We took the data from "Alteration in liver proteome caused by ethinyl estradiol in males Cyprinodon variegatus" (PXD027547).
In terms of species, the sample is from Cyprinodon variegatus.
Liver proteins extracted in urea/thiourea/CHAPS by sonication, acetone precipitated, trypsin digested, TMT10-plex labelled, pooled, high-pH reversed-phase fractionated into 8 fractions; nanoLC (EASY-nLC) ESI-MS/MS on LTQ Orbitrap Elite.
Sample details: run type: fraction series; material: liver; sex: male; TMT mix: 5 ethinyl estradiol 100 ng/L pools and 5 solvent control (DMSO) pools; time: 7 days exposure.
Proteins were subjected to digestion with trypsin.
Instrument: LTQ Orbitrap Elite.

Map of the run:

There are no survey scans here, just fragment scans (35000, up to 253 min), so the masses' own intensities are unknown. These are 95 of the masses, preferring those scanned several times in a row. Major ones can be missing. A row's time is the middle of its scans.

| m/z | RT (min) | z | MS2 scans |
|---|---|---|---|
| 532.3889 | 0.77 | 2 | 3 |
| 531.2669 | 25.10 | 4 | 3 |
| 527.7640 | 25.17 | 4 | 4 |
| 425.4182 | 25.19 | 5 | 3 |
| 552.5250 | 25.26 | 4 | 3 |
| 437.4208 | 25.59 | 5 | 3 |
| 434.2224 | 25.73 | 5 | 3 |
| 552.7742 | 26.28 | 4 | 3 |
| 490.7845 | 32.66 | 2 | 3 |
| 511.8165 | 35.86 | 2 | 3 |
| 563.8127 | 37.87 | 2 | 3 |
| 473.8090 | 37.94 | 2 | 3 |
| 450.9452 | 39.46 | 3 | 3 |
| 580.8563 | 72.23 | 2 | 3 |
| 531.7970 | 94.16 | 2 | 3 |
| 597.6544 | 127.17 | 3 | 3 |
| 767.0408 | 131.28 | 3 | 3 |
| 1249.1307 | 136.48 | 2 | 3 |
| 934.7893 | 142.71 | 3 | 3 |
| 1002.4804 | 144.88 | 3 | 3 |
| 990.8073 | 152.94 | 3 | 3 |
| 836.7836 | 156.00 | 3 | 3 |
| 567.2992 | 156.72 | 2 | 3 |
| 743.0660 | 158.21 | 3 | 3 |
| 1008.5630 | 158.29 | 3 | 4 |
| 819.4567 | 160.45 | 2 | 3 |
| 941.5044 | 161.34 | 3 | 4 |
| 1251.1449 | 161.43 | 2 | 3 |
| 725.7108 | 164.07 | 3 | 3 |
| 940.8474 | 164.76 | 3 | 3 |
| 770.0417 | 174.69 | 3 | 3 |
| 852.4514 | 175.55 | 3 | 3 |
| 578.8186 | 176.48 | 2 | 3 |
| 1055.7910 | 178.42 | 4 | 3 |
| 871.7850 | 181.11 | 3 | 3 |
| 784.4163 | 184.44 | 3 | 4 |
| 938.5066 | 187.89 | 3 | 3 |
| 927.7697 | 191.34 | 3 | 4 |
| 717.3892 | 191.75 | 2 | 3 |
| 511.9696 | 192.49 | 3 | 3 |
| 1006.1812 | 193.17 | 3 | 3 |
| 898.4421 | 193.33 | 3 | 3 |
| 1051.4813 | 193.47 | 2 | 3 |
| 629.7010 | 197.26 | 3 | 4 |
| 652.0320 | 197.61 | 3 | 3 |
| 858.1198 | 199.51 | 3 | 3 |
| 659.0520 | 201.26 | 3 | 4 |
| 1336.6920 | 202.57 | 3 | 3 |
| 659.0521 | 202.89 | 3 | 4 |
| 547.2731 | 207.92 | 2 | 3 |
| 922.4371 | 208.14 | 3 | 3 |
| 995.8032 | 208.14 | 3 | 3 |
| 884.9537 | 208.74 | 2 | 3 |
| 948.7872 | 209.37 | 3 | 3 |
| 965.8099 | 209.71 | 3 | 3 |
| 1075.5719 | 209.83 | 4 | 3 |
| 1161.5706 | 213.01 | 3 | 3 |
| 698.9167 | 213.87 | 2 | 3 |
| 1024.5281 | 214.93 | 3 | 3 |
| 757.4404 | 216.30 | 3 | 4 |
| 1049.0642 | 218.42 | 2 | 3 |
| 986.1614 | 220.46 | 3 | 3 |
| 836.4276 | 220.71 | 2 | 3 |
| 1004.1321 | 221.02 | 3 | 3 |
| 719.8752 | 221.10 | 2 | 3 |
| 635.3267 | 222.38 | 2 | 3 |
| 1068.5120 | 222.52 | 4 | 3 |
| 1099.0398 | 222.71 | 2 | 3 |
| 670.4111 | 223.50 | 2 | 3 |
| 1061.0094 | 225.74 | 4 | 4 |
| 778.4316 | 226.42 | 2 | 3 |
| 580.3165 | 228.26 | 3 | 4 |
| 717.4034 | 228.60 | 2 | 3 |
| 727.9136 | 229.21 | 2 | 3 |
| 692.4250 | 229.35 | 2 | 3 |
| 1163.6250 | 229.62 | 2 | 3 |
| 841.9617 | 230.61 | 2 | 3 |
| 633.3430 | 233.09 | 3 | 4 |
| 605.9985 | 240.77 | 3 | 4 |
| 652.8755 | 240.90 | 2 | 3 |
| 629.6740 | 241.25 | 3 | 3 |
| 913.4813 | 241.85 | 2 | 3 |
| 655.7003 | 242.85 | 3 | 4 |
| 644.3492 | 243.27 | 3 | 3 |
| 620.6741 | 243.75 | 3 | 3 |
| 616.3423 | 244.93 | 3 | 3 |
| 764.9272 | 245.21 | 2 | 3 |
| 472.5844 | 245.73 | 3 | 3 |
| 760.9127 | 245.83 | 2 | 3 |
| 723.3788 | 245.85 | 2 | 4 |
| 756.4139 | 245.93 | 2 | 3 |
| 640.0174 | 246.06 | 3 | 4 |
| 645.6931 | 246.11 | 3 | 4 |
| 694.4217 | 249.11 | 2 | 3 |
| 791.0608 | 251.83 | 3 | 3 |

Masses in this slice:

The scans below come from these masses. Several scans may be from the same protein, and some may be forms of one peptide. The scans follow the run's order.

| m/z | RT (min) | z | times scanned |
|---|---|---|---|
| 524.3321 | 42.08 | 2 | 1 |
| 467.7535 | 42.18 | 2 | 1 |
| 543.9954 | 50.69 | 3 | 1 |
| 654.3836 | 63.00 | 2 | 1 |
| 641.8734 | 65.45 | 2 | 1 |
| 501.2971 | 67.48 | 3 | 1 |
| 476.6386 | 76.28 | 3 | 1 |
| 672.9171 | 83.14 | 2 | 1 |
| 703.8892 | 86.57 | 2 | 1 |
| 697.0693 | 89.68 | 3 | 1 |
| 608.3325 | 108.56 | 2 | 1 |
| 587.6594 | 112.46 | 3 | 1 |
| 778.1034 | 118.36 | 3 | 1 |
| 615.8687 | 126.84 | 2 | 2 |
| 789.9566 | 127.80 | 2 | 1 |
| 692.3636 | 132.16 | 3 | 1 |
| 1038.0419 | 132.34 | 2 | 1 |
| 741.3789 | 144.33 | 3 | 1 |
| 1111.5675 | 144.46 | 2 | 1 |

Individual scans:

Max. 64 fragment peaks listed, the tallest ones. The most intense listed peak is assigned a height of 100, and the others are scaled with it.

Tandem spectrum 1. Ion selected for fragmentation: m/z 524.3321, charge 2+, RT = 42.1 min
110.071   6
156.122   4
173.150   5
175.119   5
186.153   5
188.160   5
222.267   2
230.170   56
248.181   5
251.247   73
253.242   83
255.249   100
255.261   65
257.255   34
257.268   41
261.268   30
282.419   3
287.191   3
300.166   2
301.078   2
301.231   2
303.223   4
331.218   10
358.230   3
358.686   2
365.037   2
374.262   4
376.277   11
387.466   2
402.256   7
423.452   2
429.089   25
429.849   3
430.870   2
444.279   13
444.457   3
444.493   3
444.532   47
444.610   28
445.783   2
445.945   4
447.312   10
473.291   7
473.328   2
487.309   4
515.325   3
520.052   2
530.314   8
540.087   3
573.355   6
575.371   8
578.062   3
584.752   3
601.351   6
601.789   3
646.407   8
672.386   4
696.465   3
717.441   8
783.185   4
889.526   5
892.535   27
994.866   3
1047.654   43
Explained peaks: 376.28 is y1+ +K[+229.1629], 447.31 is y2+ +A, 575.37 is y4+ +GA, 646.41 is y5+ +A, 717.44 is y6+ +A, 331.22 is b1+ +[+229.1629]-T, 402.26 is b2+ +A, 473.29 is b3+ +A, 530.31 is b4+ +G, 601.35 is b5+ +A, 672.39 is b6+ +A, 303.22 is a1+, 374.26 is a2+, 573.36 is a5+, 515.33 is precursor-H2O++, 1047.65 is precursor+, 230.17 is whole tag
Candidate sequences:
1. [+229.1629]-TAAGAAK[+229.1629] (confidence 90%)
Source protein: NADH dehydrogenase [ubiquinone] 1 alpha subcomplex subunit 6 (A0A3Q2FH80)

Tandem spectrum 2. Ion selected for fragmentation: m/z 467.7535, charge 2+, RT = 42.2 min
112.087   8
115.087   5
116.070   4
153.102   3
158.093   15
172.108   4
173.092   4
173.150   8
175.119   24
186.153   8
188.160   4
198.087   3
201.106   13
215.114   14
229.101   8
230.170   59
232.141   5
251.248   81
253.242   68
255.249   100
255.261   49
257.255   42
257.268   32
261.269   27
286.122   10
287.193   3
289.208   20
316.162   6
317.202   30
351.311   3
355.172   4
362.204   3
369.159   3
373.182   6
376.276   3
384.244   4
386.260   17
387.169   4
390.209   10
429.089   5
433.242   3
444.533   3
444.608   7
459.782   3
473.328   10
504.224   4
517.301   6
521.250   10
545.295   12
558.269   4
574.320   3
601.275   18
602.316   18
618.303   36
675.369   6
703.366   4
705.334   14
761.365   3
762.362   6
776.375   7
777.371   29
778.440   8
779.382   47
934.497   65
Explained peaks: 175.12 is y1+ +R, 232.14 is y2+ +G, 390.21 is y4+ +GT, 521.25 is y5+ +M, 618.30 is y6+ +P, 317.20 is b1+ +[+229.1629]-S, 545.30 is b3+ +PM, 602.32 is b4+ +G, 703.37 is b5+ +T, 158.09 is y1-NH3+, 215.11 is y2-NH3+, 316.16 is y3-NH3+, 373.18 is y4-NH3+, 504.22 is y5-NH3+, 601.28 is y6-NH3+, 289.21 is a1+, 386.26 is a2+, 517.30 is a3+, 574.32 is a4+, 675.37 is a5+, 934.50 is precursor+, 286.12 is int. PMG, 387.17 is int. PMGT, 112.09 is imm. R-NH3, 230.17 is whole tag
Candidate sequences:
1. [+229.1629]-SPMGTGR (confidence 99%)
Source protein: Transmembrane p24 trafficking protein 10 (A0A3Q2DK04)

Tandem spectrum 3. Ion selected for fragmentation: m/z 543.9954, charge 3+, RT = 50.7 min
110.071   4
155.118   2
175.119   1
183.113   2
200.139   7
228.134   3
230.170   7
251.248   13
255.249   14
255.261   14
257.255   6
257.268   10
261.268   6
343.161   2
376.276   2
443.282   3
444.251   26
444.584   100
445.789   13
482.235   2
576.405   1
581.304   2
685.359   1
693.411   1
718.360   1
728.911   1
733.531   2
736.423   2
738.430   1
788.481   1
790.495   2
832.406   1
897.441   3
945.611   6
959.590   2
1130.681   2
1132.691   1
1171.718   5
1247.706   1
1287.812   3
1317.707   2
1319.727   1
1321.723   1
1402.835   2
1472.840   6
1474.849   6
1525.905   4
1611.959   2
Explained peaks: 376.28 is y1+ +K[+229.1629], 733.53 is y2+ +K[+229.1629], 945.61 is y4+ +PD, 1287.81 is y7+ +VSR, 1402.84 is y8+ +D, 228.13 is b2+ +NL, 343.16 is b3+ +D, 685.36 is b6+ +VSR, 897.44 is b8+ +PD, 1171.72 is y6-NH3+, 693.41 is y8-NH3++, 200.14 is a2+, 230.17 is whole tag
Candidate sequences:
1. NLDVSRPDK[+229.1629]K[+229.1629] (confidence 65%)
2. something unlisted (confidence 35%)
Source protein: Dolichyl-diphosphooligosaccharide--protein glycosyltransferase subunit STT3A (A0A3Q2CYJ2), if the peptide is right

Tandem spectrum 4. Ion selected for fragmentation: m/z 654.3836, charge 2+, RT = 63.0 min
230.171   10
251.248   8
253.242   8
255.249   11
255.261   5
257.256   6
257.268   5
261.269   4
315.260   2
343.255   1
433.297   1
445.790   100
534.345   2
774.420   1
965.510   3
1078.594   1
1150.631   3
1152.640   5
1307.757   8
Explained peaks: 433.30 is y2+ +GK[+229.1629], 534.35 is y3+ +T, 965.51 is y8+, 343.26 is b1+ +[+229.1629]-I, 774.42 is b6+, 315.26 is a1+, 1307.76 is precursor+, 230.17 is whole tag
Candidate sequences:
1. [+229.1629]-IGGSTETGK[+229.1629] (confidence 90%)
Source protein: Dolichyl-diphosphooligosaccharide--protein glycosyltransferase subunit STT3A (A0A3Q2CYJ2)

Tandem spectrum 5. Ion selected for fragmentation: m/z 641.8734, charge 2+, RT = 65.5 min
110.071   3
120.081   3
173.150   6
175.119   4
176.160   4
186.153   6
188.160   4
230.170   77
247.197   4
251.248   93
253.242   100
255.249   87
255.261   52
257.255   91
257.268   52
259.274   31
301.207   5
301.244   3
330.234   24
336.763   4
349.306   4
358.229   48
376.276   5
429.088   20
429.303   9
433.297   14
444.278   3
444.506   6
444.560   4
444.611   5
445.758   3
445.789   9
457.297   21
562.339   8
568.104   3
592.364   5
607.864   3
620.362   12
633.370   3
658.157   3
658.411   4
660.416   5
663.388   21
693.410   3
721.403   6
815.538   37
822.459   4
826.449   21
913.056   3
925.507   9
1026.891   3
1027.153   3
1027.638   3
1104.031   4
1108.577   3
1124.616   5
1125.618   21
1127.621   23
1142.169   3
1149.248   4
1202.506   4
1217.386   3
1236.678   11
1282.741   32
Explained peaks: 376.28 is y1+ +K[+229.1629], 433.30 is y2+ +G, 562.34 is y3+ +E, 663.39 is y4+ +T, 826.45 is y5+ +Y, 358.23 is b1+ +[+229.1629]-Q, 457.30 is b2+ +V, 620.36 is b3+ +Y, 721.40 is b4+ +T, 330.23 is a1+, 429.30 is a2+, 592.36 is a3+, 693.41 is a4+, 1282.74 is precursor+, 230.17 is whole tag
Candidate sequences:
1. [+229.1629]-QVYTEGK[+229.1629] (confidence 99%)
Source protein: Dolichyl-diphosphooligosaccharide--protein glycosyltransferase subunit STT3A (A0A3Q2CYJ2)

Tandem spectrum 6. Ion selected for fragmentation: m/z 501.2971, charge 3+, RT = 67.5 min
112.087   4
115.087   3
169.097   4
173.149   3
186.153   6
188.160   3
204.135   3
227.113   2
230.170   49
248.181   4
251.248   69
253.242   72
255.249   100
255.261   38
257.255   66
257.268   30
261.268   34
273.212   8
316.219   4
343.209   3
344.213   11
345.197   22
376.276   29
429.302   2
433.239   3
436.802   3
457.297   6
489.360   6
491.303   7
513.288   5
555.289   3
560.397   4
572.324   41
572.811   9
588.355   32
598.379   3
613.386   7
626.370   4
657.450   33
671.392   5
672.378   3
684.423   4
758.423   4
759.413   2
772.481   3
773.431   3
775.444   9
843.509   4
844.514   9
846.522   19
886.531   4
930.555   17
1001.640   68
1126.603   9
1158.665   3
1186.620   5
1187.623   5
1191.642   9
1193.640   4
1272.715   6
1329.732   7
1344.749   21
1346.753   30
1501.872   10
Explained peaks: 376.28 is y1+ +K[+229.1629], 491.30 is y2+ +D, 588.36 is y3+ +P, 930.56 is y6+ +VSR, 1158.67 is y8+ +LD, 344.21 is b1+ +[+229.1629]-N, 457.30 is b2+ +L, 572.32 is b3+ +D, 671.39 is b4+ +V, 758.42 is b5+ +S, 1126.60 is b8+ +RPD, 316.22 is a1+, 429.30 is a2+, 1501.87 is precursor+, 112.09 is imm. R-NH3, 230.17 is whole tag
Candidate sequences:
1. [+229.1629]-NLDVSRPDK[+229.1629] (confidence 99%)
Source protein: Dolichyl-diphosphooligosaccharide--protein glycosyltransferase subunit STT3A (A0A3Q2CYJ2)

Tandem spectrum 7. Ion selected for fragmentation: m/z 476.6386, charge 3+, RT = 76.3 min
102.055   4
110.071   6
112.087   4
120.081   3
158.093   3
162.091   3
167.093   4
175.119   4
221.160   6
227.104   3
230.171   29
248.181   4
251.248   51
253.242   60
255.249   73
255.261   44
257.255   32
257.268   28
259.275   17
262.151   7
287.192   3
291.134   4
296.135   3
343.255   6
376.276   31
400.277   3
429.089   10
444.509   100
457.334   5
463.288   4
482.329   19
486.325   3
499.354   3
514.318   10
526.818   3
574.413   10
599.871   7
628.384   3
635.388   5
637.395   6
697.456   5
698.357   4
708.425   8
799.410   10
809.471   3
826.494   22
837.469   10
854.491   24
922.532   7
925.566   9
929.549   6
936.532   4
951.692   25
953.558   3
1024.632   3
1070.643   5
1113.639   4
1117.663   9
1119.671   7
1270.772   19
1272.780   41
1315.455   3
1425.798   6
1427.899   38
Explained peaks: 376.28 is y1+ +K[+229.1629], 574.41 is y3+ +VV, 929.55 is y6+ +PEE, 343.26 is b1+ +[+229.1629]-L, 499.35 is b2+ +R, 854.49 is b5+ +PEE, 953.56 is b6+ +V, 526.82 is b7++ +V, 457.33 is y2-H2O+, 482.33 is b2-NH3+, 708.43 is b4-NH3+, 837.47 is b5-NH3+, 936.53 is b6-NH3+, 826.49 is a5+, 925.57 is a6+, 1427.90 is precursor+, 102.06 is imm. E, 112.09 is imm. R-NH3, 230.17 is whole tag
Candidate sequences:
1. [+229.1629]-LRPEEVVK[+229.1629] (confidence 90%)
Source protein: Calpastatin (A0A3Q2DAA0)

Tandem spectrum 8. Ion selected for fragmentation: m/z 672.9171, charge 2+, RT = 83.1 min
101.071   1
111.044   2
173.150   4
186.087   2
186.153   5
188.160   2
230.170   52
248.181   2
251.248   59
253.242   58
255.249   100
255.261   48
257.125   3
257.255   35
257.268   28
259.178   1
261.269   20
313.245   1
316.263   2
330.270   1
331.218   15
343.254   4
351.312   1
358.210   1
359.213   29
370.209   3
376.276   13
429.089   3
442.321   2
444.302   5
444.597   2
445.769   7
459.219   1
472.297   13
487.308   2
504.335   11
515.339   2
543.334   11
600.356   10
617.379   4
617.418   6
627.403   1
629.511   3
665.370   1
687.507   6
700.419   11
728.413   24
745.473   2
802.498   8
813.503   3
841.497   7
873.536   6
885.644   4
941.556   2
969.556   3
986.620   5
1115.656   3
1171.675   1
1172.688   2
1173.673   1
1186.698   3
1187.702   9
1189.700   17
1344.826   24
Explained peaks: 376.28 is y1+ +K[+229.1629], 504.34 is y2+ +Q, 617.42 is y3+ +I, 745.47 is y4+ +Q, 802.50 is y5+ +G, 873.54 is y6+ +A, 986.62 is y7+ +L, 359.21 is b1+ +[+229.1629]-E, 472.30 is b2+ +L, 543.33 is b3+ +A, 600.36 is b4+ +G, 728.41 is b5+ +Q, 841.50 is b6+ +I, 969.56 is b7+ +Q, 487.31 is y2-NH3+, 331.22 is a1+, 444.30 is a2+, 515.34 is a3+, 700.42 is a5+, 813.50 is a6+, 941.56 is a7+, 1344.83 is precursor+, 257.13 is int. AGQ, 370.21 is int. QIQ, 101.07 is imm. Q, 230.17 is whole tag
Candidate sequences:
1. [+229.1629]-ELAGQIQK[+229.1629] (confidence 99%)
Source protein: RNA helicase (A0A3Q2GDK4)

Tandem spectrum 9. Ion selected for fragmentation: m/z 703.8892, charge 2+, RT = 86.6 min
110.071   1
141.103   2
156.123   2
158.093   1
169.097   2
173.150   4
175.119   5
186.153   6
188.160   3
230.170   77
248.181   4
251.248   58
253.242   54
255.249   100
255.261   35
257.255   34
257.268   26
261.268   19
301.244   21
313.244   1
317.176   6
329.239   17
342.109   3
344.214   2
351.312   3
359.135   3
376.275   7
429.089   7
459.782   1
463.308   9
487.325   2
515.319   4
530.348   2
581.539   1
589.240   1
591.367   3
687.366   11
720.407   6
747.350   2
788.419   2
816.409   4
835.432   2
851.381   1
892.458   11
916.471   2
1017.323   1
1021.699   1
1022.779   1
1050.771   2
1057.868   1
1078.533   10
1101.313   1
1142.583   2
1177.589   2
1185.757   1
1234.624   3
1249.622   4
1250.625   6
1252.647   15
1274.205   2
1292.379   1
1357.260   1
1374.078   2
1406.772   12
Explained peaks: 376.28 is y1+ +K[+229.1629], 463.31 is y2+ +S, 591.37 is y3+ +Q, 720.41 is y4+ +E, 835.43 is y5+ +D, 892.46 is y6+ +G, 1078.53 is y7+ +W, 329.24 is b1+ +[+229.1629]-V, 515.32 is b2+ +W, 687.37 is b4+ +GD, 816.41 is b5+ +E, 301.24 is a1+, 487.33 is a2+, 788.42 is a5+, 1406.77 is precursor+, 230.17 is whole tag
Candidate sequences:
1. [+229.1629]-VWGDEQSK[+229.1629] (confidence 99%)
Source protein: Gap junction protein (A0A3Q2DI72)

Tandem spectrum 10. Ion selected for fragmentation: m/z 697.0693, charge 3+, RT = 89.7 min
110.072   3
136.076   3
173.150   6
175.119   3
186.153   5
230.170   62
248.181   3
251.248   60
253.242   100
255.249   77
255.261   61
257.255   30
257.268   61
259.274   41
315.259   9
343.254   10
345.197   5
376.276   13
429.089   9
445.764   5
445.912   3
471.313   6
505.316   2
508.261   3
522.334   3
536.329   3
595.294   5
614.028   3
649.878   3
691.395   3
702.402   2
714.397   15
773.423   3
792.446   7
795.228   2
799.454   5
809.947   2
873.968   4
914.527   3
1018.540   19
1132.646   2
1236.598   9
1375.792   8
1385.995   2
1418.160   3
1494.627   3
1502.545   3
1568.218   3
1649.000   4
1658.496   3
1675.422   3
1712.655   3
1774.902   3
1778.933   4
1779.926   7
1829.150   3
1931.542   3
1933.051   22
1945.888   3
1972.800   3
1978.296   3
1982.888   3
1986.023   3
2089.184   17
Explained peaks: 376.28 is y1+ +K[+229.1629], 505.32 is y2+ +E, 691.40 is y3+ +W, 792.45 is y4+ +T, 1018.54 is y6+ +PE, 1375.79 is y7+ +K[+229.1629], 809.95 is y9++ +QD, 873.97 is y10++ +Q, 343.25 is b1+ +[+229.1629]-I, 471.31 is b2+ +Q, 714.40 is b4+ +QD, 536.33 is b5++ +K[+229.1629], 315.26 is a1+, 2089.18 is precursor+, 230.17 is whole tag
Candidate sequences:
1. [+229.1629]-IQQDK[+229.1629]PETWEK[+229.1629] (confidence 90%)
Source protein: Methylsterol monooxygenase 1 (A0A3Q2CQU7)

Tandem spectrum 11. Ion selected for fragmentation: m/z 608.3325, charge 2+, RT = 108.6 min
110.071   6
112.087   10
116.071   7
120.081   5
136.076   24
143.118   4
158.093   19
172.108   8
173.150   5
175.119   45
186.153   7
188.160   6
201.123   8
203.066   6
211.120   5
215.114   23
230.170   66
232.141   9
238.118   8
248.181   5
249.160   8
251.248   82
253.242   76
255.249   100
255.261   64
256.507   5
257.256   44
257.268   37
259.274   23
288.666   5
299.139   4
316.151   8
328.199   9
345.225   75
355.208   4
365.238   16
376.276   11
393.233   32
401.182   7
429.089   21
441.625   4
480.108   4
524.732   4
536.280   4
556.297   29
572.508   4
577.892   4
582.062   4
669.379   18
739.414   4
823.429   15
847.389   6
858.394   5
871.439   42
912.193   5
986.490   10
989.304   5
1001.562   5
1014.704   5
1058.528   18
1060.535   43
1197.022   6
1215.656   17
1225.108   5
Explained peaks: 175.12 is y1+ +R, 232.14 is y2+ +G, 345.23 is y3+ +L, 823.43 is y7+, 393.23 is b1+ +[+229.1629]-Y, 556.30 is b2+ +Y, 669.38 is b3+ +L, 871.44 is b5+ +SD, 158.09 is y1-NH3+, 215.11 is y2-NH3+, 328.20 is y3-NH3+, 365.24 is a1+, 1215.66 is precursor+, 316.15 is int. LSD, 112.09 is imm. R-NH3, 136.08 is imm. Y, 230.17 is whole tag
Candidate sequences:
1. [+229.1629]-YYLSDLGR (confidence 99%)
Source protein: Guanine nucleotide-binding protein subunit alpha (A0A3Q2CQ26)

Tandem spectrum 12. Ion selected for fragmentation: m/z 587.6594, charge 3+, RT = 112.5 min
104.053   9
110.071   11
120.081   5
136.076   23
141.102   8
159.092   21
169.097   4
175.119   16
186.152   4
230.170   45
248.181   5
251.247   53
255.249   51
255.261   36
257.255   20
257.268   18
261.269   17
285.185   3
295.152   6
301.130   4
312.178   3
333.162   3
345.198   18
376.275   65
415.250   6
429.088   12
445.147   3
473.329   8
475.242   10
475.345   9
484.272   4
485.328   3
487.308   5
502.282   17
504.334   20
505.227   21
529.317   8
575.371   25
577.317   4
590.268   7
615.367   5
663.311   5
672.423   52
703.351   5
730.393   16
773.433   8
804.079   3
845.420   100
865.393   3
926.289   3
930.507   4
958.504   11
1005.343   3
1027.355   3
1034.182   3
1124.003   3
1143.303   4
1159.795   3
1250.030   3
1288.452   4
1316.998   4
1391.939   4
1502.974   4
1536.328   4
Explained peaks: 376.28 is y1+ +K[+229.1629], 504.33 is y2+ +Q, 575.37 is y3+ +A, 672.42 is y4+ +P, 415.25 is b2+ +[+229.1629]-GQ, 502.28 is b3+ +S, 615.37 is b4+ +I, 730.39 is b5+ +D, 845.42 is b6+ +D, 958.50 is b7+ +L, 487.31 is y2-NH3+, 484.27 is b3-H2O+, 930.51 is a7+, 104.05 is imm. M, 230.17 is whole tag
Candidate sequences:
1. [+229.1629]-GQSIDDLMPAQK[+229.1629] (confidence 99%)
Source protein: creatine kinase (CKB, A0A3Q2DAT8)

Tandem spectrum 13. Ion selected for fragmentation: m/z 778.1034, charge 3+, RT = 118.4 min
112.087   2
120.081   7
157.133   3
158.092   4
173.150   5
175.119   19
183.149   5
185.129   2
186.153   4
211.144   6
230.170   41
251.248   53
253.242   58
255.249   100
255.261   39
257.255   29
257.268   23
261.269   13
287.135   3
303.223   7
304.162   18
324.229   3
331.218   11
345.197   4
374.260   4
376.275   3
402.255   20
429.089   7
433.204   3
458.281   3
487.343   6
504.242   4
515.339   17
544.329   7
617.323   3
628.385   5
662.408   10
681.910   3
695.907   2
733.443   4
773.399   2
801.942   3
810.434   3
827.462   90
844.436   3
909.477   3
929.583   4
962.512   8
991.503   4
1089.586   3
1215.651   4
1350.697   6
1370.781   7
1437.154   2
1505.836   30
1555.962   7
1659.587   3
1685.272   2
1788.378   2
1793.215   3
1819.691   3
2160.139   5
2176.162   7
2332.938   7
Explained peaks: 175.12 is y1+ +R, 304.16 is y2+ +E, 433.20 is y3+ +E, 504.24 is y4+ +A, 617.32 is y5+ +L, 827.46 is y7+ +PI, 1370.78 is y10+ +AK[+229.1629]D, 909.48 is y14++, 331.22 is b1+ +[+229.1629]-T, 402.26 is b2+ +A, 515.34 is b3+ +I, 662.41 is b4+ +F, 733.44 is b5+ +A, 962.51 is b7+ +ND, 695.91 is b9++ +AK[+229.1629], 1505.84 is b10+ +D, 801.94 is b11++ +P, 158.09 is y1-NH3+, 287.14 is y2-NH3+, 810.43 is y7-NH3+, 303.22 is a1+, 374.26 is a2+, 487.34 is a3+, 324.23 is int. PIL, 544.33 is int. DAK[+229.1629], 112.09 is imm. R-NH3, 120.08 is imm. F, 230.17 is whole tag
Candidate sequences:
1. [+229.1629]-TAIFANDAK[+229.1629]DPILAEER (confidence 99%)
Source protein: Eukaryotic translation initiation factor 3 subunit B (EIF3B, A0A3Q2FXZ0)

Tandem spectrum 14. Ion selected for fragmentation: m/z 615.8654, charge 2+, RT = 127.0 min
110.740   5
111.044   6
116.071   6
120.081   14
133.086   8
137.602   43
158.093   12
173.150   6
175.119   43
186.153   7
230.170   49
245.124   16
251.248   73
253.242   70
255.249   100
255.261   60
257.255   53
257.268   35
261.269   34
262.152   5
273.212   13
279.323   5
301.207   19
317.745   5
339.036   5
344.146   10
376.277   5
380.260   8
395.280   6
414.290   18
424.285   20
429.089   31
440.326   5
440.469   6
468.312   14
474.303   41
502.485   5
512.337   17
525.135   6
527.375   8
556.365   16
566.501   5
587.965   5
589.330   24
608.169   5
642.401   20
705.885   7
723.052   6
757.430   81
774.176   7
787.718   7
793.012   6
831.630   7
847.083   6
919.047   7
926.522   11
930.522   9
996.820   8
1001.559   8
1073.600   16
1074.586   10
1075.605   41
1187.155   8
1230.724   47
Explained peaks: 175.12 is y1+ +R, 262.15 is y2+ +S, 474.30 is y4+ +IV, 589.33 is y5+ +D, 930.52 is y8+ +LID, 301.21 is b1+ +[+229.1629]-A, 414.29 is b2+ +L, 527.38 is b3+ +I, 642.40 is b4+ +D, 757.43 is b5+ +D, 158.09 is y1-NH3+, 245.12 is y2-NH3+, 273.21 is a1+, 1230.72 is precursor+, 344.15 is int. IDD, 230.17 is whole tag
Candidate sequences:
1. [+229.1629]-ALIDDIVSR (confidence 99%)
Source protein: KH-type splicing regulatory protein (A0A3Q2FD77)

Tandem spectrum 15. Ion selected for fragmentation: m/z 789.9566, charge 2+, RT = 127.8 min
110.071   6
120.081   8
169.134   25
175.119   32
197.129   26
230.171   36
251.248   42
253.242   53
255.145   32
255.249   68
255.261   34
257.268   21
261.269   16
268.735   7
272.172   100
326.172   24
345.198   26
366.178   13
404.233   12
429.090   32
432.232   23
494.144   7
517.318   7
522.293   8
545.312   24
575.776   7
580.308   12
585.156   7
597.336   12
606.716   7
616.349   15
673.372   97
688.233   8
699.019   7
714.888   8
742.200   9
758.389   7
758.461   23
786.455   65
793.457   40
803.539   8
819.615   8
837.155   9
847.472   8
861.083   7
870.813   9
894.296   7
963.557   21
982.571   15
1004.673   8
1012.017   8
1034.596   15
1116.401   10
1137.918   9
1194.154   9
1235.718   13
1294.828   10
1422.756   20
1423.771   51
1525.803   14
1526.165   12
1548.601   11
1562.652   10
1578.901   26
Explained peaks: 175.12 is y1+ +R, 272.17 is y2+ +P, 597.34 is y5+ +PVE, 793.46 is y7+ +PV, 963.56 is y9+ +GI, 1034.60 is y10+ +A, 345.20 is b1+ +[+229.1629]-D, 432.23 is b2+ +S, 545.31 is b3+ +L, 616.35 is b4+ +A, 673.37 is b5+ +G, 786.46 is b6+ +I, 982.57 is b8+ +PV, 255.15 is y2-NH3+, 580.31 is y5-NH3+, 404.23 is a2+, 517.32 is a3+, 758.46 is a6+, 1578.90 is precursor+, 169.13 is int. PV-CO, 197.13 is int. PV, 326.17 is int. PVE, 522.29 is int. PVPVE, 230.17 is whole tag
Candidate sequences:
1. [+229.1629]-DSLAGIPVPVEPR (confidence 99%)
Source protein: FAD-dependent oxidoreductase domain-containing protein 1 (A0A3Q2CY26)

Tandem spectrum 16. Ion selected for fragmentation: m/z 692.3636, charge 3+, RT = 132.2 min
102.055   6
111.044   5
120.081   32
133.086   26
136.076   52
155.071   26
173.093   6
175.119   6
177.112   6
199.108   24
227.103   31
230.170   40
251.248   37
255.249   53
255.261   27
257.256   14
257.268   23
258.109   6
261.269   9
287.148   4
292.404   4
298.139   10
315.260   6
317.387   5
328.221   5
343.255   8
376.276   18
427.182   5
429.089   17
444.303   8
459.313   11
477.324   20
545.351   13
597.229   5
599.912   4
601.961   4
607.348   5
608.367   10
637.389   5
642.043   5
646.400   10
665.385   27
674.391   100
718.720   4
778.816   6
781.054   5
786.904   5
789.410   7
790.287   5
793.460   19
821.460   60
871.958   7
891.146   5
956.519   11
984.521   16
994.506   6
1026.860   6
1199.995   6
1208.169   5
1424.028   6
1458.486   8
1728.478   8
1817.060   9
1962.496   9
Explained peaks: 376.28 is y1+ +K[+229.1629], 477.32 is y2+ +T, 608.37 is y3+ +M, 665.39 is y4+ +G, 994.51 is y7+ +EAE, 343.26 is b1+ +[+229.1629]-I, 444.30 is b2+ +T, 545.35 is b3+ +T, 674.39 is b4+ +E, 821.46 is b5+ +F, 984.52 is b6+ +Y, 459.31 is y2-H2O+, 315.26 is a1+, 646.40 is a4+, 793.46 is a5+, 199.11 is int. PE-CO, 227.10 is int. PE, 258.11 is int. AEG, 298.14 is int. PEA, 427.18 is int. PEAE, 102.06 is imm. E, 120.08 is imm. F, 136.08 is imm. Y, 230.17 is whole tag
Candidate sequences:
1. [+229.1629]-ITTEFYPEAEGMTK[+229.1629] (confidence 99%)
Source protein: Eukaryotic translation initiation factor 3 subunit B (EIF3B, A0A3Q2FXZ0)

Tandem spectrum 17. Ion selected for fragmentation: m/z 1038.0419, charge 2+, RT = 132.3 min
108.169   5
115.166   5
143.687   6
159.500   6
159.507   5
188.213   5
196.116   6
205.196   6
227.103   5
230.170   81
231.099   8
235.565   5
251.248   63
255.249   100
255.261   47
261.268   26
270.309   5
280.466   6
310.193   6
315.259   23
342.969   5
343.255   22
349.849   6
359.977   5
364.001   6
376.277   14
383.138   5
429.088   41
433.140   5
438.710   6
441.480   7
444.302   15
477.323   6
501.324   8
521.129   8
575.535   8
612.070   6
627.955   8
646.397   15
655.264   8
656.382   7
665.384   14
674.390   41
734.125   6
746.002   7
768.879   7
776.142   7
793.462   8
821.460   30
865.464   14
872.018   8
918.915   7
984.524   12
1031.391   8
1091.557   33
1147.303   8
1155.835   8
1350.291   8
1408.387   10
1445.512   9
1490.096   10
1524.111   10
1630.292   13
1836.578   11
The same neutral mass as scan 16, in a different charge state and at about the same time. The peaks in common include scan 16's b1+, b2+, b4+, b5+, b6+, y1+, y2+ and y4+.
Explained peaks: 376.28 is y1+ +K[+229.1629], 477.32 is y2+ +T, 665.38 is y4+ +GM, 865.46 is y6+ +AE, 1091.56 is y8+ +PE, 343.26 is b1+ +[+229.1629]-I, 444.30 is b2+ +T, 674.39 is b4+ +TE, 821.46 is b5+ +F, 984.52 is b6+ +Y, 656.38 is b4-H2O+, 315.26 is a1+, 646.40 is a4+, 793.46 is a5+, 230.17 is whole tag
Candidate sequences:
1. [+229.1629]-ITTEFYPEAEGMTK[+229.1629] (confidence 99%)
Source protein: Eukaryotic translation initiation factor 3 subunit B (EIF3B, A0A3Q2FXZ0)

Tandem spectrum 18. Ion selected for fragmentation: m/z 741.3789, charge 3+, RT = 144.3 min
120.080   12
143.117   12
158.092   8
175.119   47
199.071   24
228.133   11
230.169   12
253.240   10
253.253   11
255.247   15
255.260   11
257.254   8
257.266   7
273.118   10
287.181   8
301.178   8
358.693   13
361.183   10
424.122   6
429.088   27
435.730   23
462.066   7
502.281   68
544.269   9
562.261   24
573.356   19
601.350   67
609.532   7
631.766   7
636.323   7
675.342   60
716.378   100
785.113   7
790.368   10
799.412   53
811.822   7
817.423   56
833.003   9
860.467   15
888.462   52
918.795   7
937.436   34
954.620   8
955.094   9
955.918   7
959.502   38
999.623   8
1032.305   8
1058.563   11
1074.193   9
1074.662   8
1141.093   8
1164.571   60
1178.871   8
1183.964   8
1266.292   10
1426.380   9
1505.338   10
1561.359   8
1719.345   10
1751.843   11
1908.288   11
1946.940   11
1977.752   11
Explained peaks: 175.12 is y1+ +R, 361.18 is y3+ +AD, 562.26 is y5+ +SN, 675.34 is y6+ +I, 790.37 is y7+ +D, 937.44 is y8+ +F, 1164.57 is y11+ +GGI, 502.28 is b4+, 601.35 is b5+ +V, 716.38 is b6+ +D, 817.42 is b7+ +T, 888.46 is b8+ +A, 959.50 is b9+ +A, 1058.56 is b10+ +V, 158.09 is y1-NH3+, 273.12 is y2-NH3+, 799.41 is b7-H2O+, 573.36 is a5+, 860.47 is a8+, 228.13 is int. AVG, 120.08 is imm. F, 230.17 is whole tag
Candidate sequences:
1. [+229.1629]-GTGGVDTAAVGGIFDISNADR (confidence 99%)
Source protein: creatine kinase (CKB, A0A3Q2DAT8)

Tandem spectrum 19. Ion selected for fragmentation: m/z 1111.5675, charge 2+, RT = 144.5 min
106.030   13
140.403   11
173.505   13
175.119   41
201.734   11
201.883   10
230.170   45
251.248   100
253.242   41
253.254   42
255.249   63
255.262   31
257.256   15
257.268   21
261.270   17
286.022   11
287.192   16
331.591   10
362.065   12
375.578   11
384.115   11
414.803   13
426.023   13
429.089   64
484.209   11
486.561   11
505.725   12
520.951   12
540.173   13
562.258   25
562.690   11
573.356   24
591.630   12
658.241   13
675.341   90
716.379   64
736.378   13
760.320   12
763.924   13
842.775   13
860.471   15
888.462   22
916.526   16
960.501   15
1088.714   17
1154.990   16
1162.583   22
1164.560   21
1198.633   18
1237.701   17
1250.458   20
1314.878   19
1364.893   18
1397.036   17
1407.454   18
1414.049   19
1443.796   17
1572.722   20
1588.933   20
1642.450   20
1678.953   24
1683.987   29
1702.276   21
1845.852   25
The same neutral mass as scan 18, at another charge and at about the same time. Recurring here: that scan's b6+, b8+, y1+, y5+, y6+ and y11+.
Explained peaks: 175.12 is y1+ +R, 562.26 is y5+, 675.34 is y6+ +I, 1164.56 is y11+, 287.19 is b1+ +[+229.1629]-G, 716.38 is b6+, 888.46 is b8+ +TA, 860.47 is a8+, 230.17 is whole tag
Candidate sequences:
1. [+229.1629]-GTGGVDTAAVGGIFDISNADR (confidence 90%)
Source protein: creatine kinase (CKB, A0A3Q2DAT8)

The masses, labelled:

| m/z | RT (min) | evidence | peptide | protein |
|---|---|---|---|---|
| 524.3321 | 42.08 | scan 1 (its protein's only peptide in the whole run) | [+229.1629]-TAAGAAK[+229.1629] | NADH dehydrogenase [ubiquinone] 1 alpha subcomplex subunit 6 (A0A3Q2FH80) (rests on one peptide) |
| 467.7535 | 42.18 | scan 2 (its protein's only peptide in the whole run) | [+229.1629]-SPMGTGR | Transmembrane p24 trafficking protein 10 (A0A3Q2DK04) (rests on one peptide) |
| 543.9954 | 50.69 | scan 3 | NLDVSRPDK[+229.1629]K[+229.1629] (uncertain) | Dolichyl-diphosphooligosaccharide--protein glycosyltransferase subunit STT3A (A0A3Q2CYJ2), if the peptide is right |
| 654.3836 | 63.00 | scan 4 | [+229.1629]-IGGSTETGK[+229.1629] | Dolichyl-diphosphooligosaccharide--protein glycosyltransferase subunit STT3A (A0A3Q2CYJ2) |
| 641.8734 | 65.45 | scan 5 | [+229.1629]-QVYTEGK[+229.1629] | Dolichyl-diphosphooligosaccharide--protein glycosyltransferase subunit STT3A (A0A3Q2CYJ2) |
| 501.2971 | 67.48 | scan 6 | [+229.1629]-NLDVSRPDK[+229.1629] | Dolichyl-diphosphooligosaccharide--protein glycosyltransferase subunit STT3A (A0A3Q2CYJ2) |
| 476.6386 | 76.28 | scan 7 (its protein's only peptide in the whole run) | [+229.1629]-LRPEEVVK[+229.1629] | Calpastatin (A0A3Q2DAA0) (rests on one peptide) |
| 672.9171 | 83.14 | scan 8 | [+229.1629]-ELAGQIQK[+229.1629] | RNA helicase (A0A3Q2GDK4) |
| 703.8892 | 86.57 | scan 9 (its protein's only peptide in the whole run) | [+229.1629]-VWGDEQSK[+229.1629] | Gap junction protein (A0A3Q2DI72) (rests on one peptide) |
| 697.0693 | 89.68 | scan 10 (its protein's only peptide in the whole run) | [+229.1629]-IQQDK[+229.1629]PETWEK[+229.1629] | Methylsterol monooxygenase 1 (A0A3Q2CQU7) (rests on one peptide) |
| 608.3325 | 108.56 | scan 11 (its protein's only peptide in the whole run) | [+229.1629]-YYLSDLGR | Guanine nucleotide-binding protein subunit alpha (A0A3Q2CQ26) (rests on one peptide) |
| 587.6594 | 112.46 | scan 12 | [+229.1629]-GQSIDDLMPAQK[+229.1629] | CKB |
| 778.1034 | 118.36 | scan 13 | [+229.1629]-TAIFANDAK[+229.1629]DPILAEER | EIF3B |
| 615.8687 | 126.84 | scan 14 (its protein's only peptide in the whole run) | [+229.1629]-ALIDDIVSR | KH-type splicing regulatory protein (A0A3Q2FD77) (rests on one peptide) |
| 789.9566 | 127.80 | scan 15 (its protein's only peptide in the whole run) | [+229.1629]-DSLAGIPVPVEPR | FAD-dependent oxidoreductase domain-containing protein 1 (A0A3Q2CY26) (rests on one peptide) |
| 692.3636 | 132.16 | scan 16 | [+229.1629]-ITTEFYPEAEGMTK[+229.1629] | EIF3B |
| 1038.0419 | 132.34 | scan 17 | [+229.1629]-ITTEFYPEAEGMTK[+229.1629] | EIF3B |
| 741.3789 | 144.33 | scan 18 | [+229.1629]-GTGGVDTAAVGGIFDISNADR | CKB |
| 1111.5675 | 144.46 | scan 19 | [+229.1629]-GTGGVDTAAVGGIFDISNADR | CKB |

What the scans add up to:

- Scans 4, 5 and 6: 3 peptides of Dolichyl-diphosphooligosaccharide--protein glycosyltransferase subunit STT3A (A0A3Q2CYJ2). These scans cover residues 432-440, 602-610 and 649-655 of its 705 residues. Scan 3 may belong here too.
- Scans 12, 18 and 19: 2 peptides of creatine kinase (CKB, A0A3Q2DAT8). These scans cover residues 321-341 and 370-381 of its 381 residues.
- Scans 13, 16 and 17: 2 peptides of Eukaryotic translation initiation factor 3 subunit B (EIF3B, A0A3Q2FXZ0). These scans cover residues 84-97 and 183-199 of its 680 residues.